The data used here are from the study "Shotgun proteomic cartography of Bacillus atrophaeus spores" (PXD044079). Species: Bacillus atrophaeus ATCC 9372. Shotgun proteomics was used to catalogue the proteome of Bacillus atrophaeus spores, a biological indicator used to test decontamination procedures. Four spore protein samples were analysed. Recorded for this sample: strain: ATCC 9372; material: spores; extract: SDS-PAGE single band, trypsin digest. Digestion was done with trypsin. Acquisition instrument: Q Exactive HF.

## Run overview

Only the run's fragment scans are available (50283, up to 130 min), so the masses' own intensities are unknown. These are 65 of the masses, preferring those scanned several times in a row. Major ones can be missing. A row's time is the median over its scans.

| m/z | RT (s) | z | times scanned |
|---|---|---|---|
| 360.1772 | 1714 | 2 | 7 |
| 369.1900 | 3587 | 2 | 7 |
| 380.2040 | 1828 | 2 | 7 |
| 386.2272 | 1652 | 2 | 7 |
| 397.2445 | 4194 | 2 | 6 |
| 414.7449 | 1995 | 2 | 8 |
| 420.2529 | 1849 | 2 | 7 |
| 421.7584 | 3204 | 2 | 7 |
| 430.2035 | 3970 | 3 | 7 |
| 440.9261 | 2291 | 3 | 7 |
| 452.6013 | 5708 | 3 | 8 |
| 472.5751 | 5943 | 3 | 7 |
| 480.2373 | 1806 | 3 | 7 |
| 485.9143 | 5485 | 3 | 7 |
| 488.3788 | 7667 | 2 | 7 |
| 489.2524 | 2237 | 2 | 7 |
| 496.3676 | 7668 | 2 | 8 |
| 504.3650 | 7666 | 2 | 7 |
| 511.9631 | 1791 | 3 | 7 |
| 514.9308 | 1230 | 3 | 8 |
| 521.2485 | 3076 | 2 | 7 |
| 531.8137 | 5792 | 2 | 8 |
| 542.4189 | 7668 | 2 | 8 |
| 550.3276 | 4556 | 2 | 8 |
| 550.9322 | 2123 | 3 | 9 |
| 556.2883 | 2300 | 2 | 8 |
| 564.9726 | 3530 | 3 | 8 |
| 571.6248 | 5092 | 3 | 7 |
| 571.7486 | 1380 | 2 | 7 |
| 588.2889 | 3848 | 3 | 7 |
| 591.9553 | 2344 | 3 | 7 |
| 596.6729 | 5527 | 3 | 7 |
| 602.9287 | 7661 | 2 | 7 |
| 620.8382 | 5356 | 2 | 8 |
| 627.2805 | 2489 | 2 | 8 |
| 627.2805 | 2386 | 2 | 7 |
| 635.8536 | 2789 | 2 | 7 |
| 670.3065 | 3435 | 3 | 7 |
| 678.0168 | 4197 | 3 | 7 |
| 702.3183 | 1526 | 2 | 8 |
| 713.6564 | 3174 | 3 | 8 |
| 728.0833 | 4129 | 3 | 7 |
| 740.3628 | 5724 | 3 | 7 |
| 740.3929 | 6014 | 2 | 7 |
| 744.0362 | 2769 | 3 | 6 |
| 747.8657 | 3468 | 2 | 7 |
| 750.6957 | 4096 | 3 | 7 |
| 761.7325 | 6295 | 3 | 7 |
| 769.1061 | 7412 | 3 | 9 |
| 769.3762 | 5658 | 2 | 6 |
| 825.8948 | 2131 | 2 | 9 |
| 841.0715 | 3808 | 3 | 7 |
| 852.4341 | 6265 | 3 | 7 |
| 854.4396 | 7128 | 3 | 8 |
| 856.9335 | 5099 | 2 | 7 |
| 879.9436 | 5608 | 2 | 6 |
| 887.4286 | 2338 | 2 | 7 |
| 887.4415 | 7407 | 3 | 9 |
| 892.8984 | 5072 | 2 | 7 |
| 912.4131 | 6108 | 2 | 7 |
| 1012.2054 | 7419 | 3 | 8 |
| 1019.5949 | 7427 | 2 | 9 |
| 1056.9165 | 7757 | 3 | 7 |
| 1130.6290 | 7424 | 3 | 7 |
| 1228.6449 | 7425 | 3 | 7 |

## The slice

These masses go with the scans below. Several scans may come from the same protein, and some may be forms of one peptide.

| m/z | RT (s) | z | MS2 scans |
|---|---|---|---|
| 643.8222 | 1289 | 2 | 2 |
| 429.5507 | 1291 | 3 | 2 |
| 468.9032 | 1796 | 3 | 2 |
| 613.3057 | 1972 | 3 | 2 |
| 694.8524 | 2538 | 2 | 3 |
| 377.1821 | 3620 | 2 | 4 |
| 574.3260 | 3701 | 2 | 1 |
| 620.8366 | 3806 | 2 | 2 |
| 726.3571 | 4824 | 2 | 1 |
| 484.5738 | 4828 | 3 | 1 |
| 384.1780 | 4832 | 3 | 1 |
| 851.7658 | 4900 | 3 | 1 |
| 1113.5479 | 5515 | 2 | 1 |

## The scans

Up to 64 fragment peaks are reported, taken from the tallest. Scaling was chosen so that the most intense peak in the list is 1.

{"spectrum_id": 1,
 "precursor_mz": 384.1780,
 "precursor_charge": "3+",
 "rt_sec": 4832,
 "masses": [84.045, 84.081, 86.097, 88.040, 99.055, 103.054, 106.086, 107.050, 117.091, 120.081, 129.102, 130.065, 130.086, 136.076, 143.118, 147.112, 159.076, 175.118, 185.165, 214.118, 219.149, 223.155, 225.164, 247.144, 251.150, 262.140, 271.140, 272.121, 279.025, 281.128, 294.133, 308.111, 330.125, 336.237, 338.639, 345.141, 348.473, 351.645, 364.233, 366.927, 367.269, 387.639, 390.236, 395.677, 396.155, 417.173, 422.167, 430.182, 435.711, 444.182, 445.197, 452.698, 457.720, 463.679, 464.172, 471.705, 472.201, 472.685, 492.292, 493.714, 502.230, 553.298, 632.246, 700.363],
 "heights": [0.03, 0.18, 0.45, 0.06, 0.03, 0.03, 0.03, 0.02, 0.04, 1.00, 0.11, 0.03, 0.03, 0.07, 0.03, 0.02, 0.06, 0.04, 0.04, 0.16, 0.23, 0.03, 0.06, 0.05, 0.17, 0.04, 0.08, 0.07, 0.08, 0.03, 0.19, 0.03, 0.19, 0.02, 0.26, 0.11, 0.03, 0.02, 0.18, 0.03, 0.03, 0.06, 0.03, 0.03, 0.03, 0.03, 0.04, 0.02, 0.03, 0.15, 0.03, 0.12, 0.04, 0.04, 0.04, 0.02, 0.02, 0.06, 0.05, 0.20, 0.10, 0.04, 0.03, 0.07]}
Match: no reliable match

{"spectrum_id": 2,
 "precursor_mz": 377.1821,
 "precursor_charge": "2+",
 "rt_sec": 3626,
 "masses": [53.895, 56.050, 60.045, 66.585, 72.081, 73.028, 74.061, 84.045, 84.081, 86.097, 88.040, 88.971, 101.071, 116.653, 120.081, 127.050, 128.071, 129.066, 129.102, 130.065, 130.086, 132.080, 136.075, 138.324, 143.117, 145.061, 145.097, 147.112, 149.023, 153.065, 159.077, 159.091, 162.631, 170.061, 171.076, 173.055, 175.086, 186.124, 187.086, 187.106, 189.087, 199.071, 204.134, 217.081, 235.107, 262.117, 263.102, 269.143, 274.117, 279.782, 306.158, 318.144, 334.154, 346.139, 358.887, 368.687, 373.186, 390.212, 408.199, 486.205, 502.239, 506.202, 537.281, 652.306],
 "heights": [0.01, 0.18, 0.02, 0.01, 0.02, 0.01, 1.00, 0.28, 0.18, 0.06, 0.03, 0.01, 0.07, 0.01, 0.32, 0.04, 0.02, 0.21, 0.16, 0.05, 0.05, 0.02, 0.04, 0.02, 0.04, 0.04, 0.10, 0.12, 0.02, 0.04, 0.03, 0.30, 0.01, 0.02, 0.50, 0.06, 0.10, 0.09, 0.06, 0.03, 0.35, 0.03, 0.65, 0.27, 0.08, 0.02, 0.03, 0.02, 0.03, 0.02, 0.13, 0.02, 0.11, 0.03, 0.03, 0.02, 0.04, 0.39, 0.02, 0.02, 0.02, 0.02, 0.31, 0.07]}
Match: unknown

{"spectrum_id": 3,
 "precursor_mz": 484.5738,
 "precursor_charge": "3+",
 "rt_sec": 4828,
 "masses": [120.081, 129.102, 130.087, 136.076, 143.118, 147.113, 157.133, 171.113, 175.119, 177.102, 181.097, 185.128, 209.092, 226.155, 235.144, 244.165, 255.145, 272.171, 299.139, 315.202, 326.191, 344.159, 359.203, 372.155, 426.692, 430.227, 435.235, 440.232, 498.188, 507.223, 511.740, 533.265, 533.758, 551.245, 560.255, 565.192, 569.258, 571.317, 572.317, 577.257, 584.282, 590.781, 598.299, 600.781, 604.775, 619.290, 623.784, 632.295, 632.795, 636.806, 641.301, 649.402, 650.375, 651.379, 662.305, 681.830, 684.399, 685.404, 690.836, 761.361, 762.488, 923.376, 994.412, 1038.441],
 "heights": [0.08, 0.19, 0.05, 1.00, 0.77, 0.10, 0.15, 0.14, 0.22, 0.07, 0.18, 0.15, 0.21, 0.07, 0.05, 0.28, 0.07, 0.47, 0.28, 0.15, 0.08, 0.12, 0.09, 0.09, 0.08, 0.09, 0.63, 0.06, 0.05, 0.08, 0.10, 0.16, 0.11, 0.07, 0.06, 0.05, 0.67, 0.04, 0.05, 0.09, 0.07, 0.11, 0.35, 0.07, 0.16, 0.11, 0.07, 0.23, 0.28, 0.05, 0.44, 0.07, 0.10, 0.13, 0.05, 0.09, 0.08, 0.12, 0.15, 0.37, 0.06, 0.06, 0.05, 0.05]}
Match: AVNATVISLDDAPK with a calcium ion in place of two protons (+37.947 Da); the site is not settled
Chance of being right: 90%
Protein: Dehydrogenase (BATR1942_18190, A0ABM5M369)
Assigned peaks:
| m/z | ion |
|---|---|
| 143.118 | a2 |
| 641.301 | y12(2+) |
| 632.795 | y12-NH3(2+) |
| 244.165 | y2 |
| 632.295 | y12-H2O(2+) |
| 129.102 | y1-H2O |
| 690.836 | y13(2+) |
| 315.202 | y3 |
| 171.113 | b2 |
| 651.379 | b7-H2O |
| 147.113 | y1 |
| 681.830 | y13-H2O(2+) |
| 430.227 | y4 |
| 226.155 | y2-H2O |
| 584.282 | y11(2+) |
| 130.087 | y1-NH3 |
| 565.192 | y5-H2O |

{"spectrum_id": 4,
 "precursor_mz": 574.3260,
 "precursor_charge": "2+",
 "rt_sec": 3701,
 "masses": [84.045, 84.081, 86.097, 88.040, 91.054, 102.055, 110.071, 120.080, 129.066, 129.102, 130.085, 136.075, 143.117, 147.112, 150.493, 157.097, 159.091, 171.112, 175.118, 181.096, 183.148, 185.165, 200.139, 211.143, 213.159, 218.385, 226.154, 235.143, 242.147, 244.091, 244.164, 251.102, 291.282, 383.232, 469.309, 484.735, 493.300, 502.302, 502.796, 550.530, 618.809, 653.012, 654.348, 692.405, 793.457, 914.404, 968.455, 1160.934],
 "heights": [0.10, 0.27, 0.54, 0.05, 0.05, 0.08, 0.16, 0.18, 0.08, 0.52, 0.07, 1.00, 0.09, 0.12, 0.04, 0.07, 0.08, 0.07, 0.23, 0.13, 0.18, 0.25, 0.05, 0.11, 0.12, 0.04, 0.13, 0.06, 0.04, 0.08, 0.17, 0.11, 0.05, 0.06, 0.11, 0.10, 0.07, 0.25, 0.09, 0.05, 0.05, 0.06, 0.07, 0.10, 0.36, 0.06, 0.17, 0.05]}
Match: no confident match

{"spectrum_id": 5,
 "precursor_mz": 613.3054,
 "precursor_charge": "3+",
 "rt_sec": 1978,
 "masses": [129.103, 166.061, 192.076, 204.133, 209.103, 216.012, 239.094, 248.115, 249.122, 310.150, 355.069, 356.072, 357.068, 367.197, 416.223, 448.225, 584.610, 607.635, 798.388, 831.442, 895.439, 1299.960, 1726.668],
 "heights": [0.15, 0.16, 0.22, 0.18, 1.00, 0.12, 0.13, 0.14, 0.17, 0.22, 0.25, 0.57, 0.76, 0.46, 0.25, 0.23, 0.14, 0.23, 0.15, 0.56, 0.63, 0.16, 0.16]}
Match: AHTFVTGQTPAM[+15.9949]KYNR
Chance of being right: 90%
Protein: Dehydrogenase (BATR1942_18190, A0ABM5M369)
Assigned peaks:
| m/z | ion |
|---|---|
| 209.103 | b2 |
| 895.439 | y7 |
| 831.442 | y7-CH4SO |
| 416.223 | y7-CH4SO(2+) |
| 448.225 | y7(2+) |
| 310.150 | b3 |
| 798.388 | y6 |

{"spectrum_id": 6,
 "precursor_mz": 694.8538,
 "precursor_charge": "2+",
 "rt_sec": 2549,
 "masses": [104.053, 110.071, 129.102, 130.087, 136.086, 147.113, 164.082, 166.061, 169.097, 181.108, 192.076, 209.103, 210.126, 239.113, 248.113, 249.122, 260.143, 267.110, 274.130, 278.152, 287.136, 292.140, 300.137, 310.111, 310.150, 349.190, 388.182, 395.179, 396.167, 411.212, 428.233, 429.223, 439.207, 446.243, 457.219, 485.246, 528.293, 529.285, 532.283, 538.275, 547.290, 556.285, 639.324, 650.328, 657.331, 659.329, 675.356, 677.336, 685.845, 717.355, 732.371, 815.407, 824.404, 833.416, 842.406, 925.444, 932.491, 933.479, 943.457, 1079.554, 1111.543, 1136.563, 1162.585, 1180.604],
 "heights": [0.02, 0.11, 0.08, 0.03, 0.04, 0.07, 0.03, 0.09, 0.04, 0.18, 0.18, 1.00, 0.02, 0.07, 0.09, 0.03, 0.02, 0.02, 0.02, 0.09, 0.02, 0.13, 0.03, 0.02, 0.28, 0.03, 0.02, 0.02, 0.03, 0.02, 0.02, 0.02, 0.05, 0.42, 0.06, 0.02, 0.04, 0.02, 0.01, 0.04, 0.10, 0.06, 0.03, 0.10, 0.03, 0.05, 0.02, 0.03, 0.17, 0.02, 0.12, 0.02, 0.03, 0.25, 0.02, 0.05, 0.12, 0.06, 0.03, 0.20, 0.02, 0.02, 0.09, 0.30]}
Relative to scan 5, this peptide measures about 449.20 Da lighter. The peaks in common include that scan's b2 and b3. Shifted by that mass: scan 5's y6 to 349.190 (y3 here), y7 to 446.243 (y4 here).
Match: AHTFVTGQTPAMK
Chance of being right: 99%
Protein: Dehydrogenase (BATR1942_18190, A0ABM5M369)
Assigned peaks:
| m/z | ion |
|---|---|
| 209.103 | b2 |
| 446.243 | y4 |
| 1180.604 | y11 |
| 310.150 | b3 |
| 833.416 | y8 |
| 1079.554 | y10 |
| 181.108 | a2 |
| 685.845 | parent-H2O(2+) |
| 292.140 | b3-H2O |
| 732.371 | y7 |
| 932.491 | y9 |
| 110.071 | imm. H |
| 650.328 | y12-H2O(2+) |
| 547.290 | y5 |
| 1162.585 | y11-H2O |
| 278.152 | y2 |
| 129.102 | y1-H2O |
| 147.113 | y1 |
| 239.113 | HT internal |
| 556.285 | b5 |
| 457.219 | b4 |
| 439.207 | b4-H2O |
| 925.444 | b9-H2O |
| 659.329 | y12(2+) |
| 538.275 | b5-H2O |
| 169.097 | PA internal |
| 528.293 | a5 |
| 349.190 | y3 |
| 943.457 | b9 |
| 824.404 | b8-H2O |
| 130.087 | y1-NH3 |
| 249.122 | TF internal |
| 639.324 | b6-H2O |
| 657.331 | b6 |
| 300.137 | PAM internal |
| 815.407 | y8-H2O |
| 675.356 | y6 |
| 842.406 | b8 |
| 529.285 | y5-H2O |
| 429.223 | a4 |
| 485.246 | HTFV internal |
| 104.053 | imm. M |
| 1111.543 | b11 |
| 388.182 | TGQT internal |
| 287.136 | TGQ internal |
| 428.233 | y4-H2O |
| 260.143 | y2-H2O |

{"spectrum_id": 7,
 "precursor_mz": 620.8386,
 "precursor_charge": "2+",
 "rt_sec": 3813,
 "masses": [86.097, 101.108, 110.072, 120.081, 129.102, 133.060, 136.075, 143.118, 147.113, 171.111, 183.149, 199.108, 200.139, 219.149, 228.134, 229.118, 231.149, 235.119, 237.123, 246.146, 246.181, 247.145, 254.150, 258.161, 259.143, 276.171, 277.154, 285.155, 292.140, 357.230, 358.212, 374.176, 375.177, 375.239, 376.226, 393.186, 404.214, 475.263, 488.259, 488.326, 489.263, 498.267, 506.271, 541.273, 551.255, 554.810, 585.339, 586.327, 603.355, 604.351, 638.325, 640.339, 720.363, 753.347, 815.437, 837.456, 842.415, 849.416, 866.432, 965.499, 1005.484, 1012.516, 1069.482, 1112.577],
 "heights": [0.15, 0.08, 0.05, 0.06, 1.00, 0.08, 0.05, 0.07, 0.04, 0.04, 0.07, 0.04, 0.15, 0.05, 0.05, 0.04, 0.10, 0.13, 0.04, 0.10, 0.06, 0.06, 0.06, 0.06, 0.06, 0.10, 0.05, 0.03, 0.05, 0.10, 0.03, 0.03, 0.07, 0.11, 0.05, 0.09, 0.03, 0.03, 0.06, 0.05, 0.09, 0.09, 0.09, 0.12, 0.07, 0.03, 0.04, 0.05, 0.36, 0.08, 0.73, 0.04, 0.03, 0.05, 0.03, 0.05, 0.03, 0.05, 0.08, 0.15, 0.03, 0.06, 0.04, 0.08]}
Match: KFVIDPHGTLN
Chance of being right: 99%
Protein: Dehydrogenase (BATR1942_18190, A0ABM5M369)
Assigned peaks:
| m/z | ion |
|---|---|
| 638.325 | y6 |
| 603.355 | b5 |
| 86.097 | imm. L/I |
| 965.499 | y9 |
| 235.119 | PH internal |
| 541.273 | y5 |
| 375.239 | b3 |
| 357.230 | b3-H2O |
| 276.171 | b2 |
| 246.146 | y2 |
| 506.271 | PHGTL internal |
| 489.263 | b9-H2O(2+) |
| 498.267 | b9(2+) |
| 393.186 | PHGT internal |
| 1112.577 | y10 |
| 133.060 | y1 |
| 866.432 | y8 |
| 101.108 | a1 |
| 258.161 | b2-H2O |
| 120.081 | imm. F |
| 259.143 | b2-NH3 |
| 247.145 | FV internal |
| 488.326 | b4 |
| 228.134 | y2-H2O |
| 753.347 | y7 |
| 292.140 | PHG internal |
| 837.456 | b7 |
| 849.416 | y8-NH3 |
| 110.072 | imm. H |
| 586.327 | b5-NH3 |
| 219.149 | FV-CO internal |
| 585.339 | b5-H2O |
| 229.118 | y2-NH3 |
| 404.214 | y4 |
| 358.212 | b3-NH3 |
| 554.810 | b10(2+) |

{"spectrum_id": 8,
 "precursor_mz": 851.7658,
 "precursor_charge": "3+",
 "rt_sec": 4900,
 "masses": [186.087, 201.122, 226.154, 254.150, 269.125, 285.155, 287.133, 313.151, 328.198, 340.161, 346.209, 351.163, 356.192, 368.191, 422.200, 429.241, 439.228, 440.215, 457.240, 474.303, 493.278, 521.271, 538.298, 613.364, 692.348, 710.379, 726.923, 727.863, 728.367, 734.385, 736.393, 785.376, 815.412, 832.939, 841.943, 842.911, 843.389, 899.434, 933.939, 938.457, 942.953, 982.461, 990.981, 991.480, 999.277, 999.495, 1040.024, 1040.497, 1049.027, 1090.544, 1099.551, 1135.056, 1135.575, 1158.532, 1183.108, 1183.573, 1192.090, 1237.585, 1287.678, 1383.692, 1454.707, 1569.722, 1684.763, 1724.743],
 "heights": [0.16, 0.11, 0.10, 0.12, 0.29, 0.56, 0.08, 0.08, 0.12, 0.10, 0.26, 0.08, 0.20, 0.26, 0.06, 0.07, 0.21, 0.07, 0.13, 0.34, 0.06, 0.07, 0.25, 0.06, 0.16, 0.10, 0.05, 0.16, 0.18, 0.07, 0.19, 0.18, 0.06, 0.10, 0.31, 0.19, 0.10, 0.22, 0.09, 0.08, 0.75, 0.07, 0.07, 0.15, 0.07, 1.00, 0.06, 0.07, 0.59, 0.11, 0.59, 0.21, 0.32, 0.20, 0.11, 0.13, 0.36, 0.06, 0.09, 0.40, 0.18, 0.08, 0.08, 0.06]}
Match: AVNATVISLDDAPKGYSDFDKGAAK
Chance of being right: 99%
Protein: Dehydrogenase (BATR1942_18190, A0ABM5M369)
Assigned peaks:
| m/z | ion |
|---|---|
| 999.495 | y19(2+) |
| 942.953 | y18(2+) |
| 1099.551 | b11 |
| 1049.027 | y20(2+) |
| 285.155 | b3 |
| 1383.692 | y13 |
| 1192.090 | y23(2+) |
| 474.303 | y5 |
| 269.125 | NAT-H2O internal |
| 346.209 | y4 |
| 538.298 | b6-H2O |
| 899.434 | y17(2+) |
| 1135.056 | y22(2+) |
| 439.228 | b5-H2O |
| 356.192 | b4 |
| 1158.532 | y11 |
| 736.393 | y7 |
| 1454.707 | y14 |
| 728.367 | y14(2+) isotope |
| 785.376 | y15(2+) |
| 186.087 | NA internal |
| 692.348 | y13(2+) |
| 727.863 | y14(2+) |
| 991.480 | y19-NH3(2+) isotope |
| 457.240 | b5 |
| 1183.573 | y23-NH3(2+) |
| 328.198 | y4-H2O |
| 201.122 | y2-NH3 |
| 1090.544 | y21-H2O(2+) |
| 226.154 | PK internal |
| 933.939 | y18-H2O(2+) |
| 938.457 | y9 |
| 1684.763 | y16 |
| 287.133 | NAT internal |
| 990.981 | y19-NH3(2+) |
| 1040.497 | b20(2+) |
| 440.215 | b5-NH3 |
| 1040.024 | y20-H2O(2+) |

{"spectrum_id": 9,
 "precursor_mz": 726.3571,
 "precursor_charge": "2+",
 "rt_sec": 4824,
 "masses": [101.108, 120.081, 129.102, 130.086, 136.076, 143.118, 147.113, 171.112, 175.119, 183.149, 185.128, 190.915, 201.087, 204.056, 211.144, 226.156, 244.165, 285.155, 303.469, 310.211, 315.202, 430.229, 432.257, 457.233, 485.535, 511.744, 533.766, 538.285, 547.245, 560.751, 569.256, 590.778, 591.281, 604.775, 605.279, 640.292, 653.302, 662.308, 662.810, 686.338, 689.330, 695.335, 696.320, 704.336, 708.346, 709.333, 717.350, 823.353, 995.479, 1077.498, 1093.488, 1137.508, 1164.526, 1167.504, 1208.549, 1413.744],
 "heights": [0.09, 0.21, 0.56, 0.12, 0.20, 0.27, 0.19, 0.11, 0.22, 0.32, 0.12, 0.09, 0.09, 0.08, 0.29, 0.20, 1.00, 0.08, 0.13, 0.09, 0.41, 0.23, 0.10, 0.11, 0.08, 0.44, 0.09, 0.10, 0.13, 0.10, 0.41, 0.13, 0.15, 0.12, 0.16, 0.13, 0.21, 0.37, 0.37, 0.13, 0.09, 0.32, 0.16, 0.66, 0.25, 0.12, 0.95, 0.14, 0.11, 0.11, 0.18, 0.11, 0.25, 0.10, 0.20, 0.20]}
Same neutral mass as scan 3, at another charge and at about the same time. Recurring here: that scan's b2, y1, y2, y3 and y4.
Match: AVNATVISLDDAPK, carrying a calcium ion in place of two protons (+37.947 Da) at an undetermined site
Chance of being right: 90%
Protein: Dehydrogenase (BATR1942_18190, A0ABM5M369)
Assigned peaks:
| m/z | ion |
|---|---|
| 244.165 | y2 |
| 717.350 | parent-H2O(2+) |
| 129.102 | y1-H2O |
| 315.202 | y3 |
| 143.118 | a2 |
| 430.229 | y4 |
| 226.156 | y2-H2O |
| 1208.549 | b12 |
| 147.113 | y1 |
| 130.086 | y1-NH3 |
| 995.479 | y9 |
| 171.112 | b2 |
| 1137.508 | b11 |
| 101.108 | imm. K |
| 285.155 | b3 |

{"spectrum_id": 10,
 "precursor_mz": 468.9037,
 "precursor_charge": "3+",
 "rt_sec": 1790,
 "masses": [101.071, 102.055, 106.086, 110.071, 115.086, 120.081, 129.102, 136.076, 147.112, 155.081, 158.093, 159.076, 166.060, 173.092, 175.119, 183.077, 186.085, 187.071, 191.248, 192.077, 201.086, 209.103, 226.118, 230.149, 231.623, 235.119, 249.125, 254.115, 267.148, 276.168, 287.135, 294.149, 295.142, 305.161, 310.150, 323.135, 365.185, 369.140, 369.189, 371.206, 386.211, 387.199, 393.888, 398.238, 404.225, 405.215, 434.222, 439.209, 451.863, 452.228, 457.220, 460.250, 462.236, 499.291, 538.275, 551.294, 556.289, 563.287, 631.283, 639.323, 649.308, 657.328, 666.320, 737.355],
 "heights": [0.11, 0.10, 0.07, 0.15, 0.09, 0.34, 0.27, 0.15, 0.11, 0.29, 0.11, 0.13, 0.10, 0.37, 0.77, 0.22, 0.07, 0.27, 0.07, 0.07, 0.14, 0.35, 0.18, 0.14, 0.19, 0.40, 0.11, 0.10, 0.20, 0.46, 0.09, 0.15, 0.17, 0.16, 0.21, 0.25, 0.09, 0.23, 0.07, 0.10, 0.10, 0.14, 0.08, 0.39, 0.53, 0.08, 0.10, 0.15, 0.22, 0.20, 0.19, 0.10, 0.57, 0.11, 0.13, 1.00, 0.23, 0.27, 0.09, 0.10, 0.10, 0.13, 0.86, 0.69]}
Compared with scan 6, the neutral mass is about 16.00 Da heavier. Recurring here: scan 6's b2, b3, b4, b5, b6 and y1. Shifted by that mass: scan 6's y2 to 294.149, y3 to 365.185, y4 to 462.236, y5 to 563.287.
Match: AHTFVTGQTPAM[+15.9949]K
Chance of being right: 99%
Protein: Dehydrogenase (BATR1942_18190, A0ABM5M369)
Assigned peaks:
| m/z | ion |
|---|---|
| 462.236 | y4 |
| 398.238 | y4-CH4SO |
| 209.103 | b2 |
| 120.081 | imm. F |
| 129.102 | y1-H2O |
| 563.287 | y5 |
| 556.289 | b5 |
| 310.150 | b3 |
| 457.220 | b4 |
| 231.623 | y4(2+) |
| 439.209 | b4-H2O |
| 110.071 | imm. H |
| 294.149 | y2 |
| 230.149 | y2-CH4SO |
| 657.328 | b6 |
| 538.275 | b5-H2O |
| 101.071 | imm. Q |
| 499.291 | y5-CH4SO |
| 147.112 | y1 |
| 639.323 | b6-H2O |
| 365.185 | y3 |
| 287.135 | TGQ internal |
| 405.215 | FVTG internal |
Likely also present: EAADFQTR (2+, m/z 469.22): y1 175.119, b2 201.086, y2 276.168, y3 404.225, y4 551.294, y5 666.320, y6 737.355

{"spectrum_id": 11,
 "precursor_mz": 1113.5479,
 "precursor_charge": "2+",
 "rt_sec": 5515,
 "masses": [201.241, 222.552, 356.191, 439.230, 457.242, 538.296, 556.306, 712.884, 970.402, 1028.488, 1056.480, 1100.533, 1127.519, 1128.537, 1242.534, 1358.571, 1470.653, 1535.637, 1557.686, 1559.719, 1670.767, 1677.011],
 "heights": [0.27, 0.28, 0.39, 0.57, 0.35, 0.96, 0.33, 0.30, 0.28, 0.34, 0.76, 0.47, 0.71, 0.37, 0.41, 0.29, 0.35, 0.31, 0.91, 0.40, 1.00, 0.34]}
Compared with scan 8, this peptide measures about 327.19 Da lighter. The peaks in common include scan 8's b4 and b5. Moved by the same mass, divided by the ion's charge: scan 8's y13 to 1056.480 (y9 here), y14 to 1127.519 (y10 here), y23(2+) to 1028.488 (y19(2+) here).
Match: AVNATVISLDDAPKGYSDFDK
Chance of being right: 90%
Protein: Dehydrogenase (BATR1942_18190, A0ABM5M369)
Assigned peaks:
| m/z | ion |
|---|---|
| 1670.767 | y15 |
| 538.296 | b6-H2O |
| 1557.686 | y14 |
| 1056.480 | y9 |
| 1127.519 | y10 |
| 439.230 | b5-H2O |
| 1242.534 | y11 |
| 356.191 | b4 |
| 1470.653 | y13 |
| 457.242 | b5 |
| 1028.488 | y19(2+) |
| 556.306 | b6 |

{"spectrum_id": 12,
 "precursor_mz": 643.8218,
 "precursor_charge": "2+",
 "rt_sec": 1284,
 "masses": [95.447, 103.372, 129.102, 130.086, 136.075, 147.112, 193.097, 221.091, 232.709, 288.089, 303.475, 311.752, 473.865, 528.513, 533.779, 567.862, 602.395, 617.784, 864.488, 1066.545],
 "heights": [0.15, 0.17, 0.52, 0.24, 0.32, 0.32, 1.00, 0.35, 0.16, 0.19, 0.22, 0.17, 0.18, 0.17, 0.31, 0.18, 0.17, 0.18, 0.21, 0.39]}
Match: GYSDFDKGAAKK
Chance of being right: 90%
Protein: Dehydrogenase (BATR1942_18190, A0ABM5M369)
Assigned peaks:
| m/z | ion |
|---|---|
| 193.097 | a2 |
| 129.102 | y1-H2O |
| 1066.545 | y10 |
| 221.091 | b2 |
| 147.112 | y1 |
| 136.075 | imm. Y |
| 533.779 | y10(2+) |
| 130.086 | y1-NH3 |
| 864.488 | y8 |
| 602.395 | y6 |

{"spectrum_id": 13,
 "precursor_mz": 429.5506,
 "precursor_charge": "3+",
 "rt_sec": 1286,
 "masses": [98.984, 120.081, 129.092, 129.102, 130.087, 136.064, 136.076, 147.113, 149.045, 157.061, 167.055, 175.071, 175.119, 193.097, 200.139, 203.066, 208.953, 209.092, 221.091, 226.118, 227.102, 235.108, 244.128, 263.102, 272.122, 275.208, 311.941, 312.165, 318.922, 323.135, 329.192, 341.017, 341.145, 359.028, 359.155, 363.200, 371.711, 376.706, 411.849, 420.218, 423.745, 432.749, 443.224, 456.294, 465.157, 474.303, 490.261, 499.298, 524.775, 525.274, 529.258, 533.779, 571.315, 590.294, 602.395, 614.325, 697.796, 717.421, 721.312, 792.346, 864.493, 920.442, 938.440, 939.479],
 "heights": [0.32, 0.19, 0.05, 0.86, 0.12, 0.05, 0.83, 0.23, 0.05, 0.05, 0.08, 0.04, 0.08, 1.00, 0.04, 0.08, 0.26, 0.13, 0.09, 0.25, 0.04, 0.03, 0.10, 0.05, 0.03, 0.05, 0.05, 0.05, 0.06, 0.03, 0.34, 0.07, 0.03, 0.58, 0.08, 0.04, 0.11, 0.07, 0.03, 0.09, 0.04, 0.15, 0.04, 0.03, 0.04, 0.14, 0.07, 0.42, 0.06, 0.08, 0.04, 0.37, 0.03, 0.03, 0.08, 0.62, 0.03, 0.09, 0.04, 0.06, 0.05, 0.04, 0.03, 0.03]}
The same neutral mass as scan 12, in a different charge state and at about the same time. Shared peaks include scan 12's b2, y1, y6, y8 and y10(2+).
Match: GYSDFDKGAAKK
Chance of being right: 99%
Protein: Dehydrogenase (BATR1942_18190, A0ABM5M369)
Assigned peaks:
| m/z | ion |
|---|---|
| 193.097 | a2 |
| 129.102 | y1-H2O |
| 136.076 | imm. Y |
| 533.779 | y10(2+) |
| 147.113 | y1 |
| 120.081 | imm. F |
| 432.749 | y8(2+) |
| 474.303 | y5 |
| 130.087 | y1-NH3 |
| 221.091 | b2 |
| 717.421 | y7 |
| 525.274 | y10-NH3(2+) |
| 602.395 | y6 |
| 490.261 | y9(2+) |
| 524.775 | y10-H2O(2+) |
| 275.208 | y2 |
| 864.493 | y8 |
| 465.157 | SDFD internal |
| 423.745 | y8-H2O(2+) |

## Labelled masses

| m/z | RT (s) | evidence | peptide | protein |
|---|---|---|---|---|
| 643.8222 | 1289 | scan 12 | GYSDFDKGAAKK | Dehydrogenase (A0ABM5M369) |
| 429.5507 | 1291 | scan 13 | GYSDFDKGAAKK | Dehydrogenase (A0ABM5M369) |
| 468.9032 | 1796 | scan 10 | AHTFVTGQTPAM[+15.9949]K | Dehydrogenase (A0ABM5M369) |
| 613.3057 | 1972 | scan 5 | AHTFVTGQTPAM[+15.9949]KYNR | Dehydrogenase (A0ABM5M369) |
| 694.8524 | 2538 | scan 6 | AHTFVTGQTPAMK | Dehydrogenase (A0ABM5M369) |
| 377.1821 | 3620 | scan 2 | unknown | - |
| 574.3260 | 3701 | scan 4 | unknown | - |
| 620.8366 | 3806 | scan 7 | KFVIDPHGTLN | Dehydrogenase (A0ABM5M369) |
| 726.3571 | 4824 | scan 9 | AVNATVISLDDAPK with a calcium ion in place of two protons (+37.947 Da) (unlocalised) | Dehydrogenase (A0ABM5M369) |
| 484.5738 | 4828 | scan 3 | AVNATVISLDDAPK, carrying a calcium ion in place of two protons (+37.947 Da) at an undetermined site | Dehydrogenase (A0ABM5M369) |
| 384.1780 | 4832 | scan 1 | unknown | - |
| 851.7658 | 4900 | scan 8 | AVNATVISLDDAPKGYSDFDKGAAK | Dehydrogenase (A0ABM5M369) |
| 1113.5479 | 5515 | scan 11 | AVNATVISLDDAPKGYSDFDK | Dehydrogenase (A0ABM5M369) |

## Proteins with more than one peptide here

- Scans 3, 5, 6, 7, 8, 9, 10, 11, 12 and 13: 7 peptides of Dehydrogenase (BATR1942_18190, A0ABM5M369). These scans cover residues 337-352 and 368-403 of its 403 residues.